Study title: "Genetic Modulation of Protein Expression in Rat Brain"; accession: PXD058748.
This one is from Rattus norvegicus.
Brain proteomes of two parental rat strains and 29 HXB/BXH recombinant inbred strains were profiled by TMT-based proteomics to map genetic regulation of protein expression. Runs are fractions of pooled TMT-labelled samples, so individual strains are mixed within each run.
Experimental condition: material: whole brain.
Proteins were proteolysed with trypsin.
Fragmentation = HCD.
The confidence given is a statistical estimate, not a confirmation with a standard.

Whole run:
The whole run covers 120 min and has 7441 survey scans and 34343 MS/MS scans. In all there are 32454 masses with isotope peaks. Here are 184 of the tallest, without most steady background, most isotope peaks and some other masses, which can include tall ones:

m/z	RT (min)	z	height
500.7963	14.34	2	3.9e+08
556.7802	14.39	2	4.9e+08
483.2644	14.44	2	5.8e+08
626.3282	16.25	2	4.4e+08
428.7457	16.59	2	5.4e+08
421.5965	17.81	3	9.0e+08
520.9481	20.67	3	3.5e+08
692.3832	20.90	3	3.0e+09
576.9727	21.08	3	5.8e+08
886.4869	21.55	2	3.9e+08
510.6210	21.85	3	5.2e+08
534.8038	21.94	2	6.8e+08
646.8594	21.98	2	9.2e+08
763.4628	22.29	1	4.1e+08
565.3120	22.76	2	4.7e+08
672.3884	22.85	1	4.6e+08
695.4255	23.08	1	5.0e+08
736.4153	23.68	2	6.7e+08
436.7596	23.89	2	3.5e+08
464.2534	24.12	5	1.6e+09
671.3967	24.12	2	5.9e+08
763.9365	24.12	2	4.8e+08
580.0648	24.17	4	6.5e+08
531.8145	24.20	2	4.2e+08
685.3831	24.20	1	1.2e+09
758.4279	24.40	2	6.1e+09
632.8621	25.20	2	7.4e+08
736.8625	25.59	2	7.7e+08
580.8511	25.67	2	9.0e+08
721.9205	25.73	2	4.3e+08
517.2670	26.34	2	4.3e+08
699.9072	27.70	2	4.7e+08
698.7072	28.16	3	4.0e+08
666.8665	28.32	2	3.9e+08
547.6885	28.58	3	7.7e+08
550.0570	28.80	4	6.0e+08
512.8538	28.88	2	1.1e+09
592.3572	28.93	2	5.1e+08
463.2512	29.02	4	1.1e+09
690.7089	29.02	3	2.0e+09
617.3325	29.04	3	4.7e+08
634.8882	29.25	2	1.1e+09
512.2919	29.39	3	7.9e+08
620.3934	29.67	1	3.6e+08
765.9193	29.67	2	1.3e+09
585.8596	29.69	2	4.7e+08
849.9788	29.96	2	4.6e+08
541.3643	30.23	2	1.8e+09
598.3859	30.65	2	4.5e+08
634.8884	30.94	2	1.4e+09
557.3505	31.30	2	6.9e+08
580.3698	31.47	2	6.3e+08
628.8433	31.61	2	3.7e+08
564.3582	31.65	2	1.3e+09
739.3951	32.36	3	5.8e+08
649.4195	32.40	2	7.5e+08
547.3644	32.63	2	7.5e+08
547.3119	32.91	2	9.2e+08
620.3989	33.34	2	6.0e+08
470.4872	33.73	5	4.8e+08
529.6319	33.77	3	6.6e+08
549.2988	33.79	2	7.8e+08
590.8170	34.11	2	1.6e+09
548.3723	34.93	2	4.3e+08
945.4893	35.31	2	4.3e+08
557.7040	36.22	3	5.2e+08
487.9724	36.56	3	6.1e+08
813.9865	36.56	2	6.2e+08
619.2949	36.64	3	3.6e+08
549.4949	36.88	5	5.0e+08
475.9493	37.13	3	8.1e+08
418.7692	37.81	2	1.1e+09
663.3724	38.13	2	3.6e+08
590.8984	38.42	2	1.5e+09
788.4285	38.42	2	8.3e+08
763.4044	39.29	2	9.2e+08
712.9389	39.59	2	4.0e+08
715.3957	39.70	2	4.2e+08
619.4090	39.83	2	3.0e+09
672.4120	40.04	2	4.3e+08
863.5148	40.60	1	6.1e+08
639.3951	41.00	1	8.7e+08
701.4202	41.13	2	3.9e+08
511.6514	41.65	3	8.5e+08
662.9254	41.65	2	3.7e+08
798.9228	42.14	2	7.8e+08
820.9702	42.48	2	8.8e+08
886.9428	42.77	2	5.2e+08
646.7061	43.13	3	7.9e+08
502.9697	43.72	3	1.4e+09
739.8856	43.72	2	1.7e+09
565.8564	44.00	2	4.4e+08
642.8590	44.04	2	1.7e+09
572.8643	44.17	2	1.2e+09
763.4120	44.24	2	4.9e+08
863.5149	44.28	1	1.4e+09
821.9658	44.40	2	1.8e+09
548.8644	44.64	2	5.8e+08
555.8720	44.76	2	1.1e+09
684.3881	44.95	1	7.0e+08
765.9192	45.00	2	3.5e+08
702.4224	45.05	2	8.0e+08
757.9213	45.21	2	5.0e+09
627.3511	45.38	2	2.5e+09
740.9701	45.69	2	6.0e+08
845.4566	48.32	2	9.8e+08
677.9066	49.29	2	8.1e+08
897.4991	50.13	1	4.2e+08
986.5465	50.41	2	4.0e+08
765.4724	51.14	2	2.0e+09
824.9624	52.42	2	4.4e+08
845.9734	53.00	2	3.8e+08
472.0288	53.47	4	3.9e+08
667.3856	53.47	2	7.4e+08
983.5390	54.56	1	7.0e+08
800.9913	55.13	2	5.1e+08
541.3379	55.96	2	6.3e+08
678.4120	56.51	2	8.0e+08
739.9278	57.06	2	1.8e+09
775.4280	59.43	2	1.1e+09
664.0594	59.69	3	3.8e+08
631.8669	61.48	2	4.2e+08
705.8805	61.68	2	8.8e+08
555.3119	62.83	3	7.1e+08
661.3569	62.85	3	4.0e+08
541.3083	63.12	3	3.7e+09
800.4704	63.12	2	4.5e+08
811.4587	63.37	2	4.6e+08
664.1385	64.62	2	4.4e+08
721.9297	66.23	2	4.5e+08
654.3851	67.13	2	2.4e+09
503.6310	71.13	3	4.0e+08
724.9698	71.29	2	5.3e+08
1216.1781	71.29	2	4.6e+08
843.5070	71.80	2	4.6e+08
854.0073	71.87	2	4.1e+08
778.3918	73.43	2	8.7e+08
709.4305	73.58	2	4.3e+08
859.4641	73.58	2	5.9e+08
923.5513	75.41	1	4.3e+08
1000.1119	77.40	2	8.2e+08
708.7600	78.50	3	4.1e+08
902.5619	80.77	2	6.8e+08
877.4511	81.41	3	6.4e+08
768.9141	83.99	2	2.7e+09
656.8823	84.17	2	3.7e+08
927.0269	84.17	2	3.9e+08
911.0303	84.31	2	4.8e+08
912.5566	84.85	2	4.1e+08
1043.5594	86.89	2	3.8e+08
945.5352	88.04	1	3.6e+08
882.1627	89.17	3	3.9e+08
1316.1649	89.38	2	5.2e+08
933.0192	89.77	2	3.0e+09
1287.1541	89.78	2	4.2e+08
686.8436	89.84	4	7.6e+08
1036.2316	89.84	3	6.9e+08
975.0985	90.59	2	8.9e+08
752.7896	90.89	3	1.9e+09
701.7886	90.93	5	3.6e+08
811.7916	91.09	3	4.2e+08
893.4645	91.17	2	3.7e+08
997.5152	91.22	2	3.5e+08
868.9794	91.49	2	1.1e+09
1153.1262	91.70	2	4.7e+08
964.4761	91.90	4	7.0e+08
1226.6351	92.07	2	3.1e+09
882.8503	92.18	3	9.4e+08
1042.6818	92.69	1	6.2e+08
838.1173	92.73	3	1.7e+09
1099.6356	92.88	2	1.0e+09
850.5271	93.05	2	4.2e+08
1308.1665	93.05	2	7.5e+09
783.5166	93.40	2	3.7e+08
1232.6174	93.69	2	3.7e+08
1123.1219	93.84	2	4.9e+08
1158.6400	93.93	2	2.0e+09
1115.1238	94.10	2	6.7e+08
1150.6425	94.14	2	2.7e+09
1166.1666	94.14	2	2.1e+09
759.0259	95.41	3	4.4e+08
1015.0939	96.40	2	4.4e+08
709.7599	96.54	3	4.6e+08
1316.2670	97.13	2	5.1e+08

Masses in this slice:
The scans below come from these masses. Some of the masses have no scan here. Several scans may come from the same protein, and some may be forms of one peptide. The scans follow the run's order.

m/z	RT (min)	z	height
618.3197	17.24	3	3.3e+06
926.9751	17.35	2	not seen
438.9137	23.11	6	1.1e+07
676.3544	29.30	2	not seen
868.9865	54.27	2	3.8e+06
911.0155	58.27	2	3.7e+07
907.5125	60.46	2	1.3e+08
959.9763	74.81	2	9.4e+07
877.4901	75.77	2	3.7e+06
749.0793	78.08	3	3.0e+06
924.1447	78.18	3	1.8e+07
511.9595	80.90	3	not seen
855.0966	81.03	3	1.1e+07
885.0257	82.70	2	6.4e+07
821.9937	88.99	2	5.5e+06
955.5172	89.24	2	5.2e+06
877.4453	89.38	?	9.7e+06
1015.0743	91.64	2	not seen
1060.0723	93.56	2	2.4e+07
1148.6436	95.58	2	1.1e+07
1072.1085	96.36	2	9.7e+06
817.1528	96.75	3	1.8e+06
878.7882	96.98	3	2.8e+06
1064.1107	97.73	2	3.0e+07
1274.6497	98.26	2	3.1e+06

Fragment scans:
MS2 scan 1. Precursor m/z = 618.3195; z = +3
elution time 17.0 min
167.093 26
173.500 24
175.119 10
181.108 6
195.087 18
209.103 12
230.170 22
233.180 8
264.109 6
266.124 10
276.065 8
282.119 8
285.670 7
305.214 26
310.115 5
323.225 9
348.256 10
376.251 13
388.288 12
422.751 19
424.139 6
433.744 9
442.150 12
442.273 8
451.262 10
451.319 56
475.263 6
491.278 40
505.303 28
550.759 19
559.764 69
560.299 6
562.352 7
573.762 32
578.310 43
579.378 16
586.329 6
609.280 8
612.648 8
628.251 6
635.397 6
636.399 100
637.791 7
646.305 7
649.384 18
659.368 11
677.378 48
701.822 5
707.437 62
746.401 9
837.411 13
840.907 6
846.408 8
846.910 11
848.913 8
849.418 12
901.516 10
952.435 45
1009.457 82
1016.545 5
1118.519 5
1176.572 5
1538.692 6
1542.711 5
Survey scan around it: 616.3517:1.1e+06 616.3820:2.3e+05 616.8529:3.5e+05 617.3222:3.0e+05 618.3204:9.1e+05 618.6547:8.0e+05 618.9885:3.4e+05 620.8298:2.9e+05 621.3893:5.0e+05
Putative peptide: (+304.21)-ADSVC(+57.02)DGHAGQK(+304.21)
Estimated probability: 0.99
Ion assignments: 167.093 [internal-GH-CO] | 181.108 [internal-HA-CO] | 195.087 [internal-GH] | 209.103 [internal-HA] | 266.124 [internal-GHA] | 276.065 [internal-C(+57.02)D] | 305.214 [intact tag] | 310.115 [internal-DGH] | 348.256 [a1+] | 376.251 [b1+] | 422.751 [y5++] | 451.262 [y6++] | 451.319 [y1+] | 491.278 [b2+] | 560.299 [b3-H2O+] | 562.352 [y2-NH3+] | 573.762 [b8++] | 578.310 [b3+] | 579.378 [y2+] | 609.280 [b9++] | 612.648 [precursor-NH3+++] | 636.399 [y3+] | 637.791 [b10++] | 649.384 [a4+] | 659.368 [b4-H2O+] | 677.378 [b4+] | 701.822 [b11++] | 707.437 [y4+] | 837.411 [b5+] | 901.516 [y6+] | 952.435 [b6+] | 1009.457 [b7+] | 1016.545 [y7+] | 1176.572 [y8+]

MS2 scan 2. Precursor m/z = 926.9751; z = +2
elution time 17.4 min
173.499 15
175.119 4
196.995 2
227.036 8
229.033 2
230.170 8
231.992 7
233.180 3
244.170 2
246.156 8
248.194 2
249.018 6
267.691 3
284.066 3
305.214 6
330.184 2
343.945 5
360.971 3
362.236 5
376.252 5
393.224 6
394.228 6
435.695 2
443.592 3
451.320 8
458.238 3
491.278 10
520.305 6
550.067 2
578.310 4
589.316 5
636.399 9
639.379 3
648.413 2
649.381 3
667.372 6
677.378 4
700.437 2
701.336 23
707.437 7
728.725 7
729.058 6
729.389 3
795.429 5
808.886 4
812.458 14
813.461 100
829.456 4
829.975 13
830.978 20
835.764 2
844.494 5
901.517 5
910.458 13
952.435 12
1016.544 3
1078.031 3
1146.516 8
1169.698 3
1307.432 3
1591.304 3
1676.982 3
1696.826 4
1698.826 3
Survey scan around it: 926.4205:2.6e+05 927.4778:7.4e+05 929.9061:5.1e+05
Same neutral mass as scan 1, at another charge and at about the same time. Shared peaks include that scan's b3+, b4+, b6+, y1+, y3+, y4+, y6+ and y7+.
Putative peptide: (+304.21)-ADSVC(+57.02)DGHAGQK(+304.21)
Estimated probability: 0.99
Ion assignments: 305.214 [intact tag] | 376.252 [b1+] | 451.320 [y1+] | 491.278 [b2+] | 578.310 [b3+] | 636.399 [y3+] | 649.381 [a4+] | 677.378 [b4+] | 707.437 [y4+] | 844.494 [y5+] | 901.517 [y6+] | 952.435 [b6+] | 1016.544 [y7+] | 1146.516 [b8+]

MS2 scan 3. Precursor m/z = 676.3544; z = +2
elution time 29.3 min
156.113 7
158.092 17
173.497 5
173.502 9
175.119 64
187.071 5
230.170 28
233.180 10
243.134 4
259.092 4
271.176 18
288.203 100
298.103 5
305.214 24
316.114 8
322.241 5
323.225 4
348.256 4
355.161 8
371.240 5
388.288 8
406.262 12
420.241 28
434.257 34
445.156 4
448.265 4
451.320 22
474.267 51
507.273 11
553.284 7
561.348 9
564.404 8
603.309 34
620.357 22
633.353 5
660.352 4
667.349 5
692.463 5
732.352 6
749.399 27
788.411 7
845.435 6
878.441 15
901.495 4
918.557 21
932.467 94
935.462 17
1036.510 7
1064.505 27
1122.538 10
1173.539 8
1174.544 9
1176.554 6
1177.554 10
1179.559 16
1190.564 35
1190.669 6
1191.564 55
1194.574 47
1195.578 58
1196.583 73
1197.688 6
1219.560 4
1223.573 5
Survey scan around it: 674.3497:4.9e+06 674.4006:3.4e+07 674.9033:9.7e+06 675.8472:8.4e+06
Putative peptide: (+304.21)-DSLEEGELR
Estimated probability: 0.99
Ion assignments: 158.092 [y1-NH3+] | 175.119 [y1+] | 187.071 [internal-EG] | 243.134 [internal-LE] | 259.092 [internal-EE] | 271.176 [y2-NH3+] | 288.203 [y2+] | 298.103 [internal-EEG-H2O] | 305.214 [intact tag] | 316.114 [internal-EEG] | 420.241 [b1+] | 445.156 [internal-EEGE] | 474.267 [y4+] | 507.273 [b2+] | 603.309 [y5+] | 620.357 [b3+] | 667.349 [precursor-H2O++] | 732.352 [y6+] | 749.399 [b4+] | 845.435 [y7+] | 878.441 [b5+] | 932.467 [y8+] | 935.462 [b6+] | 1036.510 [a7+] | 1064.505 [b7+]

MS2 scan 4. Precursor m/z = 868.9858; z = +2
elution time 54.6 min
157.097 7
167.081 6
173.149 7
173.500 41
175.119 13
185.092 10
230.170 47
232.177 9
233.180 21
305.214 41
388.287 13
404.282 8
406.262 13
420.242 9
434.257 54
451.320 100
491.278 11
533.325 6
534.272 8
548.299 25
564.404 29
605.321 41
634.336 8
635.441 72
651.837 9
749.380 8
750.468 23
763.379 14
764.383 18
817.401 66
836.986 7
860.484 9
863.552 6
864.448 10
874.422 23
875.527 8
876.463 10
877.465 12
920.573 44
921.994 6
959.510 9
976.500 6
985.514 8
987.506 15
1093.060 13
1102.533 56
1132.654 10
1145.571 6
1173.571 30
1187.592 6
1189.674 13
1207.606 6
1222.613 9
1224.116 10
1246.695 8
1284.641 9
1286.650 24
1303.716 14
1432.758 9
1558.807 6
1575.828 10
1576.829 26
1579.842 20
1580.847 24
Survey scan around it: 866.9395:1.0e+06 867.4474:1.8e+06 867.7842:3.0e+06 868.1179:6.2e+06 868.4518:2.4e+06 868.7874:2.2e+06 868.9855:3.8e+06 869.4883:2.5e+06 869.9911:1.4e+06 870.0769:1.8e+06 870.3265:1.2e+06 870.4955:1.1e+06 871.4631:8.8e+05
Putative peptide: (+304.21)-EGGGPDGLDALK(+304.21)
Estimated probability: 0.99
Ion assignments: 305.214 [intact tag] | 406.262 [a1+] | 434.257 [b1+] | 451.320 [y1+] | 491.278 [b2+] | 548.299 [b3+] | 564.404 [y2+] | 605.321 [b4+] | 635.441 [y3+] | 750.468 [y4+] | 817.401 [b6+] | 863.552 [y5+] | 874.422 [b7+] | 920.573 [y6+] | 959.510 [a8+] | 987.506 [b8+] | 1102.533 [b9+] | 1132.654 [y8+] | 1145.571 [a10+] | 1173.571 [b10+] | 1189.674 [y9+] | 1246.695 [y10+] | 1286.650 [b11+] | 1303.716 [y11+]

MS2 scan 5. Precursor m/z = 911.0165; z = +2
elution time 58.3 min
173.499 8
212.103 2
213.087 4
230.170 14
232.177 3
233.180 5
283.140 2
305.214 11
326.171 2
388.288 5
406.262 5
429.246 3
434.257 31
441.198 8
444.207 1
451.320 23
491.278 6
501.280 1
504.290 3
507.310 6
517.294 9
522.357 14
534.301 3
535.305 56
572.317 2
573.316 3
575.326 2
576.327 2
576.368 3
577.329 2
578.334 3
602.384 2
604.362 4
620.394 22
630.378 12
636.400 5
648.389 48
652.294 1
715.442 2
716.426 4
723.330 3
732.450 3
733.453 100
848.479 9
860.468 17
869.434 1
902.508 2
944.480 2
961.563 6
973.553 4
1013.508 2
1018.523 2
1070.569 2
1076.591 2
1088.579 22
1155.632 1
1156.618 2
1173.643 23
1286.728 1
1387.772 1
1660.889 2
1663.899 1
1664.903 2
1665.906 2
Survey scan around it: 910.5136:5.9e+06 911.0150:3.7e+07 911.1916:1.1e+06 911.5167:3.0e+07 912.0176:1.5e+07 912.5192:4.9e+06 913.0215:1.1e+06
Putative peptide: (+304.21)-ETIPDIDPNAK(+304.21)
Estimated probability: 0.99
Ion assignments: 212.103 [internal-PN] | 213.087 [internal-PD] | 283.140 [internal-PNA] | 305.214 [intact tag] | 326.171 [internal-IPD] | 406.262 [a1+] | 434.257 [b1+] | 441.198 [internal-PDID] | 451.320 [y1+] | 507.310 [a2+] | 517.294 [b2-H2O+] | 522.357 [y2+] | 535.305 [b2+] | 620.394 [a3+] | 630.378 [b3-H2O+] | 636.400 [y3+] | 648.389 [b3+] | 652.294 [internal-PDIDPN] | 715.442 [y4-H2O+] | 716.426 [y4-NH3+] | 733.453 [y4+] | 848.479 [y5+] | 860.468 [b5+] | 902.508 [precursor-NH3++] | 961.563 [y6+] | 973.553 [b6+] | 1070.569 [b7-H2O+] | 1076.591 [y7+] | 1088.579 [b7+] | 1155.632 [y8-H2O+] | 1156.618 [y8-NH3+] | 1173.643 [y8+] | 1286.728 [y9+] | 1387.772 [y10+]

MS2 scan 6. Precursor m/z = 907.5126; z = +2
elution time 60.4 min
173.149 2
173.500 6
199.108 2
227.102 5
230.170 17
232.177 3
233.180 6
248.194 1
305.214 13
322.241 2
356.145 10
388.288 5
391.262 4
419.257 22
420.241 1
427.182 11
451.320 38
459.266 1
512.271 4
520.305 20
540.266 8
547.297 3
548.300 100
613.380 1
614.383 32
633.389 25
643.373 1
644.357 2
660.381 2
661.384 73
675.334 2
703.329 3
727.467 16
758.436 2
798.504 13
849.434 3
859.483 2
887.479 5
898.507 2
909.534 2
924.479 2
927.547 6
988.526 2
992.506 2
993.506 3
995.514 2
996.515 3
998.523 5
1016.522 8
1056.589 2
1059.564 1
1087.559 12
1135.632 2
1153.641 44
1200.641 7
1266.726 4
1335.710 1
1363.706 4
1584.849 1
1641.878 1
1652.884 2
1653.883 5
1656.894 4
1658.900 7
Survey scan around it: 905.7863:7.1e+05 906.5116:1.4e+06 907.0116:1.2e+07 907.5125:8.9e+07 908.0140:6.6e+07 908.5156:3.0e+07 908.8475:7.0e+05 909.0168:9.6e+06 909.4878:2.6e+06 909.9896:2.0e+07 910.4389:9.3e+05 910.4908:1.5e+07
Putative peptide: (+304.21)-NEIPEEALYK(+304.21)
Estimated probability: 0.99
Ion assignments: 199.108 [internal-PE-CO] | 227.102 [internal-PE] | 305.214 [intact tag] | 356.145 [internal-PEE] | 391.262 [a1+] | 419.257 [b1+] | 427.182 [internal-PEEA] | 451.320 [y1+] | 520.305 [a2+] | 540.266 [internal-PEEAL] | 548.300 [b2+] | 614.383 [y2+] | 633.389 [a3+] | 643.373 [b3-H2O+] | 644.357 [b3-NH3+] | 661.384 [b3+] | 703.329 [internal-PEEALY] | 727.467 [y3+] | 758.436 [b4+] | 798.504 [y4+] | 859.483 [a5+] | 887.479 [b5+] | 898.507 [precursor-H2O++] | 909.534 [y5-H2O+] | 927.547 [y5+] | 988.526 [a6+] | 1016.522 [b6+] | 1056.589 [y6+] | 1059.564 [a7+] | 1087.559 [b7+] | 1135.632 [y7-H2O+] | 1153.641 [y7+] | 1200.641 [b8+] | 1266.726 [y8+] | 1335.710 [a9+] | 1363.706 [b9+]

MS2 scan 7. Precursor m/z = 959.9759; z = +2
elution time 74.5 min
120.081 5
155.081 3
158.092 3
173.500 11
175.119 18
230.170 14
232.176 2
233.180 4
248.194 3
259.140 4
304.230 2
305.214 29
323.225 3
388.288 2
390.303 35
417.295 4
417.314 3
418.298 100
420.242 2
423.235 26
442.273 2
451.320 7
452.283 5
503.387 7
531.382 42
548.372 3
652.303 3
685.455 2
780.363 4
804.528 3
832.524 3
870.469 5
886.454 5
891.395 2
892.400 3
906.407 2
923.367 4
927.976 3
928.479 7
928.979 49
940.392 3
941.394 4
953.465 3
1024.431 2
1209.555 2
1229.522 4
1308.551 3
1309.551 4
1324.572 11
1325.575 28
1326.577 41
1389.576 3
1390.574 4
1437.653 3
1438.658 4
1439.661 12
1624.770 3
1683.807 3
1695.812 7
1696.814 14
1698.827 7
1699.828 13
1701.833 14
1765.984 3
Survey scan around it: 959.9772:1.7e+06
Putative peptide: (+304.21)-IIPGFM(+15.99)C(+57.02)QGGDFTR
Estimated probability: 0.99
Ion assignments: 120.081 [imm(F)] | 155.081 [internal-PG] | 158.092 [y1-NH3+] | 175.119 [y1+] | 259.140 [y2-NH3+] | 305.214 [intact tag] | 390.303 [a1+] | 418.298 [b1+] | 423.235 [y3+] | 503.387 [a2+] | 531.382 [b2+] | 652.303 [y6+] | 685.455 [b4+] | 780.363 [y7+] | 804.528 [a5+] | 832.524 [b5+] | 923.367 [y8-NH3+] | 927.976 [precursor-CH4SO++] | 940.392 [y8+] | 1324.572 [y12-CH4SO+] | 1437.653 [y13-CH4SO+] | 1438.658 [y13-CH4SO+ isotope]

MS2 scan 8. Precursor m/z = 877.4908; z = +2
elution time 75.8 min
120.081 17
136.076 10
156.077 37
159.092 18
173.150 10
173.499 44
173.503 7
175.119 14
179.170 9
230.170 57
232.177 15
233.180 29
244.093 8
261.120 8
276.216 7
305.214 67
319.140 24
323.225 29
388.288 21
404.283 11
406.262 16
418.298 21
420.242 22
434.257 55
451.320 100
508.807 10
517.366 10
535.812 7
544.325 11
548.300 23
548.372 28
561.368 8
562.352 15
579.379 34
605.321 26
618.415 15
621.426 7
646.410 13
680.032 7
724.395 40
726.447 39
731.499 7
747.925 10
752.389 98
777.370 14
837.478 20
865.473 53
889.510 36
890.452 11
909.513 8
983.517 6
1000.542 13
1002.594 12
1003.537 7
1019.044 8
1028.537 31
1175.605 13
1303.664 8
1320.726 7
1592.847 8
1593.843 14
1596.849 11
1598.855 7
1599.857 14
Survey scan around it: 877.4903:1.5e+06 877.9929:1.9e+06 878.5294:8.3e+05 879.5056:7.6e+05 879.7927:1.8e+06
Putative peptide: (+304.21)-ENGFIYFQK(+304.21)
Estimated probability: 0.99
Ion assignments: 120.081 [imm(F)] | 136.076 [imm(Y)] | 305.214 [intact tag] | 319.140 [internal-NGF] | 406.262 [a1+] | 434.257 [b1+] | 451.320 [y1+] | 548.300 [b2+] | 561.368 [y2-H2O+] | 562.352 [y2-NH3+] | 579.379 [y2+] | 605.321 [b3+] | 724.395 [a4+] | 726.447 [y3+] | 752.389 [b4+] | 837.478 [a5+] | 865.473 [b5+] | 889.510 [y4+] | 1000.542 [a6+] | 1002.594 [y5+] | 1028.537 [b6+] | 1175.605 [b7+] | 1303.664 [b8+] | 1320.726 [y8+]

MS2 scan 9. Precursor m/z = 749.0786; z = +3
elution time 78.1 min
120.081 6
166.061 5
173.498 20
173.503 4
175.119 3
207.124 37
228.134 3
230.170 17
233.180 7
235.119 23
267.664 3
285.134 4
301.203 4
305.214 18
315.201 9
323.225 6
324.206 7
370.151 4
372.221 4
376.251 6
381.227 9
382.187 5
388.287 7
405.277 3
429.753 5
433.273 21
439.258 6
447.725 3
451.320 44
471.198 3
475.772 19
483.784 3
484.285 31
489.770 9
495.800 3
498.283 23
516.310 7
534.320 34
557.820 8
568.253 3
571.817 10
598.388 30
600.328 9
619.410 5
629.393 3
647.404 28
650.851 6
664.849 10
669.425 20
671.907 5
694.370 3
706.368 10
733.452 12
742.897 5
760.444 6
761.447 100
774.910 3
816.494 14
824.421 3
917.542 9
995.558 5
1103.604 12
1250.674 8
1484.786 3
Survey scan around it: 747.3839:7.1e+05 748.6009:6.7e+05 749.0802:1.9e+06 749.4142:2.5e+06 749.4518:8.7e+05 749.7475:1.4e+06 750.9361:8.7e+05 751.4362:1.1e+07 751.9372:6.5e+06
Putative peptide: (+304.21)-QTLNPHFGETFAFK(+304.21)
Estimated probability: 0.99
Ion assignments: 120.081 [imm(F)] | 207.124 [internal-PH-CO] | 228.134 [internal-LN] | 235.119 [internal-PH] | 285.134 [internal-HF] | 305.214 [intact tag] | 382.187 [internal-PHF] | 405.277 [a1+] | 433.273 [b1+] | 451.320 [y1+] | 471.198 [internal-HFGE] | 489.770 [b6-NH3++] | 498.283 [b6++] | 516.310 [b2-H2O+] | 534.320 [b2+] | 568.253 [internal-PHFGE] | 571.817 [b7++] | 598.388 [y2+] | 600.328 [b8++] | 619.410 [a3+] | 629.393 [b3-H2O+] | 647.404 [b3+] | 664.849 [b9++] | 669.425 [y3+] | 694.370 [y9++] | 706.368 [b10-H2O++] | 733.452 [a4+] | 742.897 [y10++] | 761.447 [b4+] | 816.494 [y4+] | 824.421 [b12++] | 917.542 [y5+] | 995.558 [b6+] | 1103.604 [y7+] | 1250.674 [y8+] | 1484.786 [y10+]

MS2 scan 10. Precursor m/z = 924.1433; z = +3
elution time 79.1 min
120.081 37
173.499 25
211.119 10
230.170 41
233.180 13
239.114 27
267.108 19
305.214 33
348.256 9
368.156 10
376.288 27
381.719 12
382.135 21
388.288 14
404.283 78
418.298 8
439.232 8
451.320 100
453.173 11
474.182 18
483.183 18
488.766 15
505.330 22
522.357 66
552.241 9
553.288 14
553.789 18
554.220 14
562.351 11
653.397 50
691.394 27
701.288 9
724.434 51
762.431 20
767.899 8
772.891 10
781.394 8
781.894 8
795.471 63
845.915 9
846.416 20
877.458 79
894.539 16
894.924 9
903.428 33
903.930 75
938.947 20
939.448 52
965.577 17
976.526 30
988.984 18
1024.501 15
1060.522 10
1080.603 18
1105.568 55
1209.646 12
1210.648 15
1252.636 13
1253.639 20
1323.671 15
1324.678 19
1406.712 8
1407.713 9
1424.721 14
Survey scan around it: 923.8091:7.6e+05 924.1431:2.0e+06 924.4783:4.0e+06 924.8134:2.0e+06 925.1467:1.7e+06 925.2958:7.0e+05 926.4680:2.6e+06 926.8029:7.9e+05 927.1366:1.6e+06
Putative peptide: (+304.21)-VTGEADVEFATHEDAVAAMAK(+304.21)
Estimated probability: 0.99
Ion assignments: 120.081 [imm(F)] | 211.119 [internal-TH-CO] | 239.114 [internal-TH] | 267.108 [internal-HE] | 305.214 [intact tag] | 368.156 [internal-THE] | 376.288 [a1+] | 382.135 [internal-HED] | 404.283 [b1+] | 451.320 [y1+] | 453.173 [internal-HEDA] | 483.183 [internal-THED] | 505.330 [b2+] | 522.357 [y2+] | 562.351 [b3+] | 653.397 [y3+] | 691.394 [b4+] | 724.434 [y4+] | 762.431 [b5+] | 781.394 [b12++] | 781.894 [b12++ isotope] | 795.471 [y5+] | 845.915 [b13++] | 877.458 [b6+] | 894.539 [y6+] | 903.428 [b14++] | 938.947 [b15++] | 965.577 [y7+] | 976.526 [b7+] | 1080.603 [y8+] | 1105.568 [b8+] | 1209.646 [y9+] | 1210.648 [y9+ isotope] | 1252.636 [b9+] | 1253.639 [b9+ isotope] | 1323.671 [b10+] | 1324.678 [b10+ isotope] | 1406.712 [b11-H2O+] | 1407.713 [b11-H2O+ isotope] | 1424.721 [b11+]

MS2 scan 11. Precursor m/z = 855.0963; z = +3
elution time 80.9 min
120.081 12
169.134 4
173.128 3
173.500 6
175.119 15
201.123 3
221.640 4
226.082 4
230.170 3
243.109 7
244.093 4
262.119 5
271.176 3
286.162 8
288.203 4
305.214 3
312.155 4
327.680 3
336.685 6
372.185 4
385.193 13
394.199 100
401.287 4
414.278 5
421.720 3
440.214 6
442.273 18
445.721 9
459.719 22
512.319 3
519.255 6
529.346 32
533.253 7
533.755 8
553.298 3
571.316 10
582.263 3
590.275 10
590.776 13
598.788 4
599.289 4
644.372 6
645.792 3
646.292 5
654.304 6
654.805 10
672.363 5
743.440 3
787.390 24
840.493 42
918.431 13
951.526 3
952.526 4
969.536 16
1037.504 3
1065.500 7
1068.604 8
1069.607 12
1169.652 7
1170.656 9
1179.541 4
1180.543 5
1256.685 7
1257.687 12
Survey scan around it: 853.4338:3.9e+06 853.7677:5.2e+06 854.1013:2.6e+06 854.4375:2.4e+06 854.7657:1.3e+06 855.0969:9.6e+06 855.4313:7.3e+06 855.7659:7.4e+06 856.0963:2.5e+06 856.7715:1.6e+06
Putative peptide: (+304.21)-HETDMFNQSTVEPVDQLLR
Estimated probability: 0.99
Ion assignments: 120.081 [imm(F)] | 173.128 [internal-TV-CO] | 175.119 [y1+] | 201.123 [internal-TV] | 221.640 [b1++] | 243.109 [internal-NQ] | 244.093 [internal-DQ] | 262.119 [internal-FN] | 271.176 [y2-NH3+] | 286.162 [b2++] | 288.203 [y2+] | 305.214 [intact tag] | 312.155 [internal-PVD] | 327.680 [b3-H2O++] | 336.685 [b3++] | 385.193 [b4-H2O++] | 394.199 [b4++] | 401.287 [y3+] | 414.278 [a1+] | 440.214 [internal-PVDQ] | 442.273 [b1+] | 459.719 [b5++] | 512.319 [y4-NH3+] | 529.346 [y4+] | 533.253 [b6++] | 533.755 [b6++ isotope] | 553.298 [internal-PVDQL] | 571.316 [b2+] | 590.275 [b7++] | 590.776 [b7++ isotope] | 644.372 [y5+] | 645.792 [b8-NH3++] | 654.304 [b8++] | 654.805 [b8++ isotope] | 672.363 [b3+] | 743.440 [y6+] | 787.390 [b4+] | 840.493 [y7+] | 918.431 [b5+] | 951.526 [y8-H2O+] | 952.526 [y8-H2O+ isotope] | 969.536 [y8+] | 1037.504 [a6+] | 1065.500 [b6+] | 1068.604 [y9+] | 1169.652 [y10+] | 1170.656 [y10+ isotope] | 1179.541 [b7+] | 1180.543 [b7+ isotope] | 1256.685 [y11+]

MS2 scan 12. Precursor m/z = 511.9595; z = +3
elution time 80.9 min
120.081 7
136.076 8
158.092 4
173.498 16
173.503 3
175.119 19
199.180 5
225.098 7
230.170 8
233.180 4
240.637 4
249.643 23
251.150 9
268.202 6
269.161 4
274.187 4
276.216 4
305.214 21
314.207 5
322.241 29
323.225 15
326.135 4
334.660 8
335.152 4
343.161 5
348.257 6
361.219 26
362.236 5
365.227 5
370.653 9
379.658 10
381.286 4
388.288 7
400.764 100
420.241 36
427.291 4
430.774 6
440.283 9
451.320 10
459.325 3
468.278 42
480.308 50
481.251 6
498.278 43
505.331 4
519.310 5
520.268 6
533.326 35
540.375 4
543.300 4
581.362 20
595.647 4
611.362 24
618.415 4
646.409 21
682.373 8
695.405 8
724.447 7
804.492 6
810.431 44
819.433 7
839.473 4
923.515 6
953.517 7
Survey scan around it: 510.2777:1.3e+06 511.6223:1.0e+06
Putative peptide: (+304.21)-YLNDLIHSVR
Estimated probability: 0.99
Ion assignments: 136.076 [imm(Y)] | 158.092 [y1-NH3+] | 175.119 [y1+] | 225.098 [internal-HS] | 240.637 [y4-H2O++] | 249.643 [y4++] | 251.150 [internal-IH] | 274.187 [y2+] | 305.214 [intact tag] | 343.161 [internal-LND] | 361.219 [y3+] | 420.241 [y7++] | 440.283 [a1+] | 468.278 [b1+] | 481.251 [y4-NH3+] | 498.278 [y4+] | 581.362 [b2+] | 611.362 [y5+] | 695.405 [b3+] | 724.447 [y6+] | 810.431 [b4+] | 839.473 [y7+] | 923.515 [b5+] | 953.517 [y8+]

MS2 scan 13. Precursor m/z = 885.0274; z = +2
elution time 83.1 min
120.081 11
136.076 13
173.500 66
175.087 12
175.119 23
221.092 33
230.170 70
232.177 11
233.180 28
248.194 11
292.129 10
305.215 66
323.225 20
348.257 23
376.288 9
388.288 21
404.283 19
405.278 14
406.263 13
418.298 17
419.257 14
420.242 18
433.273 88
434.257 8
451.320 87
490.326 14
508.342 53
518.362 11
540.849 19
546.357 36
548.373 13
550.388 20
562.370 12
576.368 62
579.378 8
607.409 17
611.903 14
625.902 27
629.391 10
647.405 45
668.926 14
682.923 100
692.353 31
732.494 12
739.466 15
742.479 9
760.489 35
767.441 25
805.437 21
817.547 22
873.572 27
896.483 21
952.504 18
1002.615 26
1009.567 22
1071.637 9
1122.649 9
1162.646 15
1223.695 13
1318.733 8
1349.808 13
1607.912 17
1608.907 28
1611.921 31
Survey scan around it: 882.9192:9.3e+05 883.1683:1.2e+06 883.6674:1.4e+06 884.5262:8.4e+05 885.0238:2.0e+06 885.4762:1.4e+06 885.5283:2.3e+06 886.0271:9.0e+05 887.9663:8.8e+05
Putative peptide: (+304.21)-QITLLEC(+57.02)VGK(+304.21)
Estimated probability: 0.99
Ion assignments: 305.215 [intact tag] | 405.278 [a1+] | 433.273 [b1+] | 451.320 [y1+] | 508.342 [y2+] | 518.362 [a2+] | 546.357 [b2+] | 607.409 [y3+] | 629.391 [b3-H2O+] | 647.405 [b3+] | 732.494 [a4+] | 742.479 [b4-H2O+] | 760.489 [b4+] | 767.441 [y4+] | 873.572 [b5+] | 896.483 [y5+] | 1002.615 [b6+] | 1009.567 [y6+] | 1122.649 [y7+] | 1162.646 [b7+] | 1223.695 [y8+] | 1318.733 [b9+]
Probable co-eluting peptide: (+304.21)-NASDLFPAVVK(+304.21) (2+), giving 550.388 [y2+] | 692.353 [b4+] | 805.437 [b5+] | 817.547 [y5+] | 952.504 [b6+]

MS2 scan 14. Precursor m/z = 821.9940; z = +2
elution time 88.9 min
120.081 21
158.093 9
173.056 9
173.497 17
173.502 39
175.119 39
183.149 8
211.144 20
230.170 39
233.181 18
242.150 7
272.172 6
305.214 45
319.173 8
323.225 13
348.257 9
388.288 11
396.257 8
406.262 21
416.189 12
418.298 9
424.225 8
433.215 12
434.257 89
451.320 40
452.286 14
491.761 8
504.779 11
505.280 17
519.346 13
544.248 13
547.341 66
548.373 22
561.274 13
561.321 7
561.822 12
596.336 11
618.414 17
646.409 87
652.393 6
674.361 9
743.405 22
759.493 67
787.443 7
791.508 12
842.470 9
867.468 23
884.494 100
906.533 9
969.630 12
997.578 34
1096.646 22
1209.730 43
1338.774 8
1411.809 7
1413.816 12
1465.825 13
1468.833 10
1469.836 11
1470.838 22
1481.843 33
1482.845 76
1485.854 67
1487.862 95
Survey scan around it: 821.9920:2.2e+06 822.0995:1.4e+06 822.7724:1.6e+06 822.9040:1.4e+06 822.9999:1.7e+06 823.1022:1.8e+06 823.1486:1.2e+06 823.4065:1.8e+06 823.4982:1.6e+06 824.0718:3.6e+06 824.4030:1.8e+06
Putative peptide: (+304.21)-ELVIPLIQNGSR
Estimated probability: 0.99
Ion assignments: 158.093 [y1-NH3+] | 175.119 [y1+] | 183.149 [internal-IP-CO] | 211.144 [internal-IP] | 242.150 [internal-IQ] | 305.214 [intact tag] | 319.173 [y3+] | 406.262 [a1+] | 416.189 [y4-NH3+] | 433.215 [y4+] | 434.257 [b1+] | 452.286 [internal-PLIQ] | 519.346 [a2+] | 544.248 [y5-NH3+] | 547.341 [b2+] | 561.274 [y5+] | 618.414 [a3+] | 646.409 [b3+] | 674.361 [y6+] | 759.493 [b4+] | 787.443 [y7+] | 867.468 [y8-NH3+] | 884.494 [y8+] | 969.630 [b6+] | 997.578 [y9+] | 1096.646 [y10+] | 1209.730 [y11+]

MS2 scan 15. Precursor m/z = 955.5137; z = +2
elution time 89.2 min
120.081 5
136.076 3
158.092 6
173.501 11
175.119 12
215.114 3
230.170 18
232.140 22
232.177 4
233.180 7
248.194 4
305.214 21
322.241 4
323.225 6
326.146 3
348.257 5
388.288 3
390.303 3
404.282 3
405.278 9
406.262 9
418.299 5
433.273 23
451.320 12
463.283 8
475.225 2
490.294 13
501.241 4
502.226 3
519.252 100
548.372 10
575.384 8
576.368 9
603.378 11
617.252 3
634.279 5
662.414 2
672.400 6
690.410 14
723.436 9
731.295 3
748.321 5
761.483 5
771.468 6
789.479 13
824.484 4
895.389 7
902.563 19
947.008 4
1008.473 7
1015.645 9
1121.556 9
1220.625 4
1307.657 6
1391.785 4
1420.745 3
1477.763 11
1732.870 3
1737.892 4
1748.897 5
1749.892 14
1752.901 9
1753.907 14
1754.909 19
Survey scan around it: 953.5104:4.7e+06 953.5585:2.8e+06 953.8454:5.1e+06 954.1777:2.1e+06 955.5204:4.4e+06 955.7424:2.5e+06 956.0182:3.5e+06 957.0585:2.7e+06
Putative peptide: (+304.21)-QGLSVLLFNDGTEGR
Estimated probability: 0.99
Ion assignments: 120.081 [imm(F)] | 158.092 [y1-NH3+] | 175.119 [y1+] | 215.114 [y2-NH3+] | 232.140 [y2+] | 305.214 [intact tag] | 405.278 [a1+] | 433.273 [b1+] | 490.294 [b2+] | 501.241 [y5-H2O+] | 502.226 [y5-NH3+] | 519.252 [y5+] | 575.384 [a3+] | 603.378 [b3+] | 617.252 [y6-NH3+] | 634.279 [y6+] | 662.414 [a4+] | 672.400 [b4-H2O+] | 690.410 [b4+] | 731.295 [y7-NH3+] | 748.321 [y7+] | 761.483 [a5+] | 771.468 [b5-H2O+] | 789.479 [b5+] | 895.389 [y8+] | 902.563 [b6+] | 947.008 [precursor-NH3++] | 1008.473 [y9+] | 1015.645 [b7+] | 1121.556 [y10+] | 1220.625 [y11+] | 1307.657 [y12+] | 1391.785 [b10+] | 1420.745 [y13+] | 1477.763 [y14+]

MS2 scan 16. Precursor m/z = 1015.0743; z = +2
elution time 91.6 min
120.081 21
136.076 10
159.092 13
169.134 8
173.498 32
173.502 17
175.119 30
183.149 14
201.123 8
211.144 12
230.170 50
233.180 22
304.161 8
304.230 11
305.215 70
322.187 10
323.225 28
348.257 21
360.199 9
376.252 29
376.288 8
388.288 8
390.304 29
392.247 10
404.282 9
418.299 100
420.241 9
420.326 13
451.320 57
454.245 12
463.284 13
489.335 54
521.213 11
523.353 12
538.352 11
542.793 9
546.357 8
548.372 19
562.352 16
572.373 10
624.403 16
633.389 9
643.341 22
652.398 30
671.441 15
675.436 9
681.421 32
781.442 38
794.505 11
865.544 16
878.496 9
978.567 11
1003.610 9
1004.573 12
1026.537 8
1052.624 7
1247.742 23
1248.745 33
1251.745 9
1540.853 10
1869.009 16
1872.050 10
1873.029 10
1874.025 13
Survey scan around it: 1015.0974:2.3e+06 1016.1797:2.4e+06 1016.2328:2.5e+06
Putative peptide: (+304.21)-ASVITQVFHVPLEER
Estimated probability: 0.99
Ion assignments: 120.081 [imm(F)] | 175.119 [y1+] | 304.161 [y2+] | 305.215 [intact tag] | 348.257 [a1+] | 376.252 [b1+] | 463.284 [b2+] | 562.352 [b3+] | 643.341 [y5+] | 675.436 [b4+] | 1003.610 [b7+] | 1026.537 [y8+]

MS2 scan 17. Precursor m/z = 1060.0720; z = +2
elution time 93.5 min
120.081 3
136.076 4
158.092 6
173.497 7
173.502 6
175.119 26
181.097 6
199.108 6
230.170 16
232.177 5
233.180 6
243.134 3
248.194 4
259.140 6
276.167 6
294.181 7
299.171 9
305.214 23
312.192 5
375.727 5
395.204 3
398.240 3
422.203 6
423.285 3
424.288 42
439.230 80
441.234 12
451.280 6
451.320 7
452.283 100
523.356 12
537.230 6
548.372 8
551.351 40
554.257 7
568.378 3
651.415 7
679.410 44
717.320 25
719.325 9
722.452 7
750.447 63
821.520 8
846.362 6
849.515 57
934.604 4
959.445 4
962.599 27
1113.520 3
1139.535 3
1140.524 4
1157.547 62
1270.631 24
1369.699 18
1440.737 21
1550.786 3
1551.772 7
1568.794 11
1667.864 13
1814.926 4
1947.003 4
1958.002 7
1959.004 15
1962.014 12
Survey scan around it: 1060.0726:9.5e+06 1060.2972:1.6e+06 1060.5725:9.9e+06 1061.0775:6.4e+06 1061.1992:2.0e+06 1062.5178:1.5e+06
Putative peptide: (+304.21)-FVQAVIPTIEYDYTR
Estimated probability: 0.99
Ion assignments: 120.081 [imm(F)] | 136.076 [imm(Y)] | 158.092 [y1-NH3+] | 175.119 [y1+] | 181.097 [internal-PT-H2O] | 199.108 [internal-PT] | 243.134 [internal-IE] | 259.140 [y2-NH3+] | 276.167 [y2+] | 294.181 [internal-IPT-H2O] | 299.171 [internal-VQA] | 305.214 [intact tag] | 312.192 [internal-IPT] | 398.240 [internal-VQAV] | 422.203 [y3-NH3+] | 424.288 [a1+] | 439.230 [y3+] | 441.234 [internal-PTIE] | 452.283 [b1+] | 523.356 [a2+] | 537.230 [y4-NH3+] | 551.351 [b2+] | 554.257 [y4+] | 651.415 [a3+] | 679.410 [b3+] | 717.320 [y5+] | 719.325 [internal-PTIEYD] | 722.452 [a4+] | 750.447 [b4+] | 821.520 [a5+] | 846.362 [y6+] | 849.515 [b5+] | 934.604 [a6+] | 959.445 [y7+] | 962.599 [b6+] | 1139.535 [y9-H2O+] | 1140.524 [y9-NH3+] | 1157.547 [y9+] | 1270.631 [y10+] | 1369.699 [y11+] | 1440.737 [y12+] | 1550.786 [y13-H2O+] | 1551.772 [y13-NH3+] | 1568.794 [y13+] | 1667.864 [y14+]

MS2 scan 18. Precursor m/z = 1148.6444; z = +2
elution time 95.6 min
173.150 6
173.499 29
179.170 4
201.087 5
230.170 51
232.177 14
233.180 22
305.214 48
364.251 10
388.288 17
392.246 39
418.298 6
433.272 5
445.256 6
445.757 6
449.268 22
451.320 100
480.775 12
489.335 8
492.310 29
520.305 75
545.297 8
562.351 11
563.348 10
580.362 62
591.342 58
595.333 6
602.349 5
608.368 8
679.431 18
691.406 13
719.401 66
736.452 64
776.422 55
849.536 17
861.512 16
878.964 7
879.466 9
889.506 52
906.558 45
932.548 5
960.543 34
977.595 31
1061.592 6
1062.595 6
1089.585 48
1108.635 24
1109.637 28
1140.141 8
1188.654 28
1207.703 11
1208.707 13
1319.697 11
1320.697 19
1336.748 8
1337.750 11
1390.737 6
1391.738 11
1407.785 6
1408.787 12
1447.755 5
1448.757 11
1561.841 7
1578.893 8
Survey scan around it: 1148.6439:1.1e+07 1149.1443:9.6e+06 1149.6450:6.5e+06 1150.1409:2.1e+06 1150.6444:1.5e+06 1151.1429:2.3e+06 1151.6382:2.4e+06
Putative peptide: (+304.21)-SGAAQGLAEVMAGLGVEK(+304.21)
Estimated probability: 0.99
Ion assignments: 201.087 [internal-AE] | 305.214 [intact tag] | 364.251 [a1+] | 392.246 [b1+] | 449.268 [b2+] | 451.320 [y1+] | 492.310 [a3+] | 520.305 [b3+] | 562.351 [y2-H2O+] | 563.348 [a4+] | 580.362 [y2+] | 591.342 [b4+] | 679.431 [y3+] | 691.406 [a5+] | 719.401 [b5+] | 736.452 [y4+] | 776.422 [b6+] | 849.536 [y5+] | 861.512 [a7+] | 889.506 [b7+] | 906.558 [y6+] | 932.548 [a8+] | 960.543 [b8+] | 977.595 [y7+] | 1061.592 [a9+] | 1062.595 [a9+ isotope] | 1089.585 [b9+] | 1108.635 [y8+] | 1109.637 [y8+ isotope] | 1140.141 [precursor-NH3++] | 1188.654 [b10+] | 1207.703 [y9+] | 1208.707 [y9+ isotope] | 1319.697 [b11+] | 1336.748 [y10+] | 1337.750 [y10+ isotope] | 1390.737 [b12+] | 1407.785 [y11+] | 1447.755 [b13+]

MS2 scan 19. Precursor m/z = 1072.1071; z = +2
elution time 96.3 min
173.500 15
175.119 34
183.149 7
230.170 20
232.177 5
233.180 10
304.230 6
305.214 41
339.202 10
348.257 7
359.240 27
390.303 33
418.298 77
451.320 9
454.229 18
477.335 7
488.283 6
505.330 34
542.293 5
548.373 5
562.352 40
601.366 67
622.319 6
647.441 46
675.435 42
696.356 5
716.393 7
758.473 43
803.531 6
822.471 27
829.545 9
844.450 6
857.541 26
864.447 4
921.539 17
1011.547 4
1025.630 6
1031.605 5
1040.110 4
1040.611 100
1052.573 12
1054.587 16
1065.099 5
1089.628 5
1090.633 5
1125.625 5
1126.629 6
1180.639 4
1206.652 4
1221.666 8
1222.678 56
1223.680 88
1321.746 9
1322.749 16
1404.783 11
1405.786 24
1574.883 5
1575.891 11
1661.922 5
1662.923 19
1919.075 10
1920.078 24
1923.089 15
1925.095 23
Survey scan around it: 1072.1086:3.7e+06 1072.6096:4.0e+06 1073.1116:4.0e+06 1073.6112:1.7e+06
Putative peptide: (+304.21)-LSGIM(+15.99)VPAPIQDLEALR
Estimated probability: 0.99
Ion assignments: 175.119 [y1+] | 305.214 [intact tag] | 339.202 [internal-PIQ] | 359.240 [y3+] | 390.303 [a1+] | 418.298 [b1+] | 454.229 [internal-PIQD] | 477.335 [a2+] | 488.283 [y4+] | 505.330 [b2+] | 562.352 [b3+] | 601.366 [y5+] | 622.319 [internal-PAPIQD] | 647.441 [a4+] | 675.435 [b4+] | 696.356 [internal-PIQDLE] | 716.393 [y6+] | 758.473 [b5-CH4SO+] | 822.471 [b5+] | 844.450 [y7+] | 857.541 [b6-CH4SO+] | 921.539 [b6+] | 1025.630 [b8-CH4SO+] | 1040.110 [precursor-CH4SO++] | 1054.587 [y9+] | 1089.628 [b8+] | 1090.633 [b8+ isotope] | 1125.625 [y10+] | 1126.629 [y10+ isotope] | 1222.678 [y11+] | 1321.746 [y12+] | 1404.783 [y13-CH4SO+] | 1574.883 [y15-CH4SO+] | 1661.922 [y16-CH4SO+]

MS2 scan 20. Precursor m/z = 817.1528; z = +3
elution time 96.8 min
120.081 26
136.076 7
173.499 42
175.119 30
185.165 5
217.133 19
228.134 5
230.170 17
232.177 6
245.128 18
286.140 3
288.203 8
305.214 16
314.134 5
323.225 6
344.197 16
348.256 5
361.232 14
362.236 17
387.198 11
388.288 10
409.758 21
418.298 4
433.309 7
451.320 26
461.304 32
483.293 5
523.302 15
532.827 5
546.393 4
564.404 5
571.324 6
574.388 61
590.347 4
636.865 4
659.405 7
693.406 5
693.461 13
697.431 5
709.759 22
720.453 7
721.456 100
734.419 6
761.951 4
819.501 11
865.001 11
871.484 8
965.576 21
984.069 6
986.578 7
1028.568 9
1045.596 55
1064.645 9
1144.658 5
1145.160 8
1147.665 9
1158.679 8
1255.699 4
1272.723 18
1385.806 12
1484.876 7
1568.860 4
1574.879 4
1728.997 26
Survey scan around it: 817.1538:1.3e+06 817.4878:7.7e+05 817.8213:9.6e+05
Putative peptide: (+304.21)-GVLFPFVLNLPEK(+304.21)PDR
Estimated probability: 0.99
Ion assignments: 120.081 [imm(F)] | 175.119 [y1+] | 217.133 [internal-FP-CO] | 228.134 [internal-LN] | 245.128 [internal-FP] | 305.214 [intact tag] | 344.197 [internal-PFV] | 362.236 [b1+] | 387.198 [y3+] | 433.309 [a2+] | 461.304 [b2+] | 523.302 [y6++] | 546.393 [a3+] | 571.324 [internal-PFVLN] | 574.388 [b3+] | 636.865 [y8++] | 659.405 [internal-PEK(+304.21)] | 693.406 [y9++] | 693.461 [a4+] | 721.456 [b4+] | 819.501 [y4+] | 865.001 [y12++] | 871.484 [internal-PEK(+304.21)PD] | 965.576 [b6+] | 1028.568 [y6-NH3+] | 1045.596 [y6+] | 1064.645 [b7+] | 1158.679 [y7+] | 1255.699 [y8-NH3+] | 1272.723 [y8+] | 1385.806 [y9+] | 1484.876 [y10+] | 1728.997 [y12+]

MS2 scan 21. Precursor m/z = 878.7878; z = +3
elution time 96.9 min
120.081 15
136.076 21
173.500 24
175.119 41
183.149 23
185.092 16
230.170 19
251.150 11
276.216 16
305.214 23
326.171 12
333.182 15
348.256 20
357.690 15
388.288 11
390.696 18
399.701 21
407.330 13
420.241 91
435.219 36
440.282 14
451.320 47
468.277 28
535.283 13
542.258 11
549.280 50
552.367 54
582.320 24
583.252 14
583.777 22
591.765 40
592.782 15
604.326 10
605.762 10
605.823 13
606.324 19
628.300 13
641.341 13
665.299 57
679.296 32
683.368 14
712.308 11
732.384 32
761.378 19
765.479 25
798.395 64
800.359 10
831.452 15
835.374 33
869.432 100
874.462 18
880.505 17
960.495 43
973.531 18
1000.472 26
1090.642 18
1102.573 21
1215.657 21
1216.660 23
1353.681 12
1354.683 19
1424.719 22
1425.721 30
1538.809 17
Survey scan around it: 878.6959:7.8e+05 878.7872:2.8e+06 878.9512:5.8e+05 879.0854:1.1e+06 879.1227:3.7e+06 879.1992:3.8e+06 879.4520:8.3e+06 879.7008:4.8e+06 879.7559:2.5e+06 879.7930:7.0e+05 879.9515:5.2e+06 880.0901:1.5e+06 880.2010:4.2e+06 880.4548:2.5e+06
Putative peptide: (+304.21)-DPSQVEHLASSLQLITEC(+57.02)FR
Estimated probability: 0.99
Ion assignments: 120.081 [imm(F)] | 175.119 [y1+] | 305.214 [intact tag] | 420.241 [b1+] | 549.280 [b7++] | 604.326 [b3+] | 605.823 [b8++] | 606.324 [b8++ isotope] | 641.341 [b9++] | 712.308 [y5+] | 732.384 [b4+] | 831.452 [b5+] | 960.495 [b6+] | 1353.681 [y11+] | 1354.683 [y11+ isotope] | 1424.719 [y12+] | 1425.721 [y12+ isotope]
Probable co-eluting peptide: (+304.21)-NGDENYM(+15.99)EFLEVLTEQLDR (3+), giving 761.378 [y6+] | 874.462 [y7+] | 973.531 [y8+] | 1102.573 [y9+] | 1215.657 [y10+]

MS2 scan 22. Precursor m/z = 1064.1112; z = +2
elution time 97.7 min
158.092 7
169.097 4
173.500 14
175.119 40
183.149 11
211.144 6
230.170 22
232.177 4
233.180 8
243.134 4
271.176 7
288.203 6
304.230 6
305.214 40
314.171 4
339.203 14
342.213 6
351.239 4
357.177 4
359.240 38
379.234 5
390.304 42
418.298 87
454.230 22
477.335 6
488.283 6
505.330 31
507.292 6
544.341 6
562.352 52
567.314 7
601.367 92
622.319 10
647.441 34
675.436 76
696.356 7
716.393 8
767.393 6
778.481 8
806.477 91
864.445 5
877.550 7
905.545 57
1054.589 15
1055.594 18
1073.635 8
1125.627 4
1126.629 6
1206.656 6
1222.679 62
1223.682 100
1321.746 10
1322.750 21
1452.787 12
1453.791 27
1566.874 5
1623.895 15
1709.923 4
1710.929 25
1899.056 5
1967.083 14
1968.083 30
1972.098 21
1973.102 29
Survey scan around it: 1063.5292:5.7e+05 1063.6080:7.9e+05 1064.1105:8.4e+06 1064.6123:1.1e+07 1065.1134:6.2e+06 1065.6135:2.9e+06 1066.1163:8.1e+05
Relative to scan 19, this peptide measures about 15.99 Da lighter. Recurring here: scan 19's y3+, y4+, y5+, y6+, y9+, y10+, y11+ and y12+. Shifted by that mass: scan 19's b5+ to 806.477, b6+ to 905.545, b8+ to 1073.635.
Putative peptide: (+304.21)-LSGIMVPAPIQDLEALR
Estimated probability: 0.99
Ion assignments: 158.092 [y1-NH3+] | 169.097 [internal-PA] | 175.119 [y1+] | 183.149 [internal-PI-CO] | 211.144 [internal-PI] | 243.134 [internal-LE] | 271.176 [y2-NH3+] | 288.203 [y2+] | 305.214 [intact tag] | 314.171 [internal-LEA] | 339.203 [internal-PIQ] | 342.213 [y3-NH3+] | 357.177 [internal-IQD] | 359.240 [y3+] | 379.234 [internal-PAPI] | 390.304 [a1+] | 418.298 [b1+] | 454.230 [internal-PIQD] | 477.335 [a2+] | 488.283 [y4+] | 505.330 [b2+] | 507.292 [internal-PAPIQ] | 544.341 [b3-H2O+] | 562.352 [b3+] | 567.314 [internal-PIQDL] | 601.367 [y5+] | 622.319 [internal-PAPIQD] | 647.441 [a4+] | 675.436 [b4+] | 696.356 [internal-PIQDLE] | 716.393 [y6+] | 778.481 [a5+] | 806.477 [b5+] | 877.550 [a6+] | 905.545 [b6+] | 1054.589 [y9+] | 1055.594 [precursor-NH3++] | 1073.635 [b8+] | 1125.627 [y10+] | 1222.679 [y11+] | 1321.746 [y12+] | 1452.787 [y13+] | 1709.923 [y16+]

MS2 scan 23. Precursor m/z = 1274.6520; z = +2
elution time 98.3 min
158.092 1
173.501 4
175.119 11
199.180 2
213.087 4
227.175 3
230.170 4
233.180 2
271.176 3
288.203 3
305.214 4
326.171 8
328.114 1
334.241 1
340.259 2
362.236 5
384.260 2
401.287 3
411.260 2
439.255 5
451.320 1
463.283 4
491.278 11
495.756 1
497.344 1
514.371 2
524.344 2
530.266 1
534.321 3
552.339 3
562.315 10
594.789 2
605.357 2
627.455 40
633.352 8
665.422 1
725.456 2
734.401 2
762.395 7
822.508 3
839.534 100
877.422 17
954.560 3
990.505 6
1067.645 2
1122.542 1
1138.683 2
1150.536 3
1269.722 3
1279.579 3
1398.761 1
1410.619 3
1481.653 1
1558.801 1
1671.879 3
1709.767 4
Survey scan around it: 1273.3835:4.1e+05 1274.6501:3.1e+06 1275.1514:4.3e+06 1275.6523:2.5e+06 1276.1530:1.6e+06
Putative peptide: (+304.21)-GEAAEDLC(+57.02)EMALDPDLLLLR
Estimated probability: 0.99
Ion assignments: 158.092 [y1-NH3+] | 175.119 [y1+] | 199.180 [internal-LL-CO] | 213.087 [internal-DP] | 227.175 [internal-LL] | 271.176 [y2-NH3+] | 288.203 [y2+] | 305.214 [intact tag] | 326.171 [internal-LDP] | 328.114 [internal-DPD] | 334.241 [a1+] | 340.259 [internal-LLL] | 362.236 [b1+] | 384.260 [y3-NH3+] | 401.287 [y3+] | 439.255 [internal-PDLL] | 463.283 [a2+] | 491.278 [b2+] | 497.344 [y4-NH3+] | 514.371 [y4+] | 534.321 [a3+] | 552.339 [internal-PDLLL] | 562.315 [b3+] | 605.357 [a4+] | 627.455 [y5+] | 633.352 [b4+] | 665.422 [internal-PDLLLL] | 725.456 [y6-NH3+] | 734.401 [a5+] | 762.395 [b5+] | 822.508 [y7-NH3+] | 839.534 [y7+] | 877.422 [b6+] | 954.560 [y8+] | 990.505 [b7+] | 1067.645 [y9+] | 1122.542 [a8+] | 1138.683 [y10+] | 1150.536 [b8+] | 1269.722 [y11+] | 1279.579 [b9+] | 1398.761 [y12+] | 1410.619 [b10+] | 1481.653 [b11+] | 1558.801 [y13+] | 1671.879 [y14+] | 1709.767 [b13+]

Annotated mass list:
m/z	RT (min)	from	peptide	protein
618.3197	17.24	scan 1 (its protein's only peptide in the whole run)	(+304.21)-ADSVC(+57.02)DGHAGQK(+304.21)	Bcas1 (or a close relative) (rests on one peptide)
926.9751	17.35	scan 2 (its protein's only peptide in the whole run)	(+304.21)-ADSVC(+57.02)DGHAGQK(+304.21)	Bcas1 (or a close relative) (rests on one peptide)
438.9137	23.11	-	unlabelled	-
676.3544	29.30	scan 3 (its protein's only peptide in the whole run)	(+304.21)-DSLEEGELR	Cdk11b (rests on one peptide)
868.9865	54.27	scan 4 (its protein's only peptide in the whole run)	(+304.21)-EGGGPDGLDALK(+304.21)	Pgbd5 (rests on one peptide)
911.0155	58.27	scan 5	(+304.21)-ETIPDIDPNAK(+304.21)	Copa
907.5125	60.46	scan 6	(+304.21)-NEIPEEALYK(+304.21)	Atp2b1
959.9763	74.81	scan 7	(+304.21)-IIPGFM(+15.99)C(+57.02)QGGDFTR	Ppia
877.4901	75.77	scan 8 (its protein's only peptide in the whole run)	(+304.21)-ENGFIYFQK(+304.21)	Brox (rests on one peptide)
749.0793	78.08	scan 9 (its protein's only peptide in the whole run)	(+304.21)-QTLNPHFGETFAFK(+304.21)	Syt5 (rests on one peptide)
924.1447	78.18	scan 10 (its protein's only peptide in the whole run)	(+304.21)-VTGEADVEFATHEDAVAAMAK(+304.21)	Hnrnph2 (rests on one peptide)
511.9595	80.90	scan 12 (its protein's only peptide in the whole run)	(+304.21)-YLNDLIHSVR	Akap10 (rests on one peptide)
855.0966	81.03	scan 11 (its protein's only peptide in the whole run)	(+304.21)-HETDMFNQSTVEPVDQLLR	Gas7 (rests on one peptide)
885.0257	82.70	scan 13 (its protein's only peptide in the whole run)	(+304.21)-QITLLEC(+57.02)VGK(+304.21)	Acvr1 (rests on one peptide)
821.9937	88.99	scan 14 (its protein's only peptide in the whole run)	(+304.21)-ELVIPLIQNGSR	Gpkow (rests on one peptide)
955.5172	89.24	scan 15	(+304.21)-QGLSVLLFNDGTEGR	Pgm3
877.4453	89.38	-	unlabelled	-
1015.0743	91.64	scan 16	(+304.21)-ASVITQVFHVPLEER	Hdlbp
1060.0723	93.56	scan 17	(+304.21)-FVQAVIPTIEYDYTR	Atg3
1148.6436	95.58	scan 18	(+304.21)-SGAAQGLAEVMAGLGVEK(+304.21)	Gcn1
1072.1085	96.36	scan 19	(+304.21)-LSGIM(+15.99)VPAPIQDLEALR	Atxn10
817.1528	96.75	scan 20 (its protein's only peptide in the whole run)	(+304.21)-GVLFPFVLNLPEK(+304.21)PDR	Kbtbd11 (rests on one peptide)
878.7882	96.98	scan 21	(+304.21)-DPSQVEHLASSLQLITEC(+57.02)FR	Atxn10
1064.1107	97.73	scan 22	(+304.21)-LSGIMVPAPIQDLEALR	Atxn10
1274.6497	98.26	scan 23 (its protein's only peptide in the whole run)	(+304.21)-GEAAEDLC(+57.02)EMALDPDLLLLR	Ccar2 (rests on one peptide)

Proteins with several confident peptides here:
- Scans 19, 21 and 22: 2 peptides of Ataxin-10 (Atxn10, Q9ER24). These scans cover residues 11-27 and 67-86 of its 475 residues.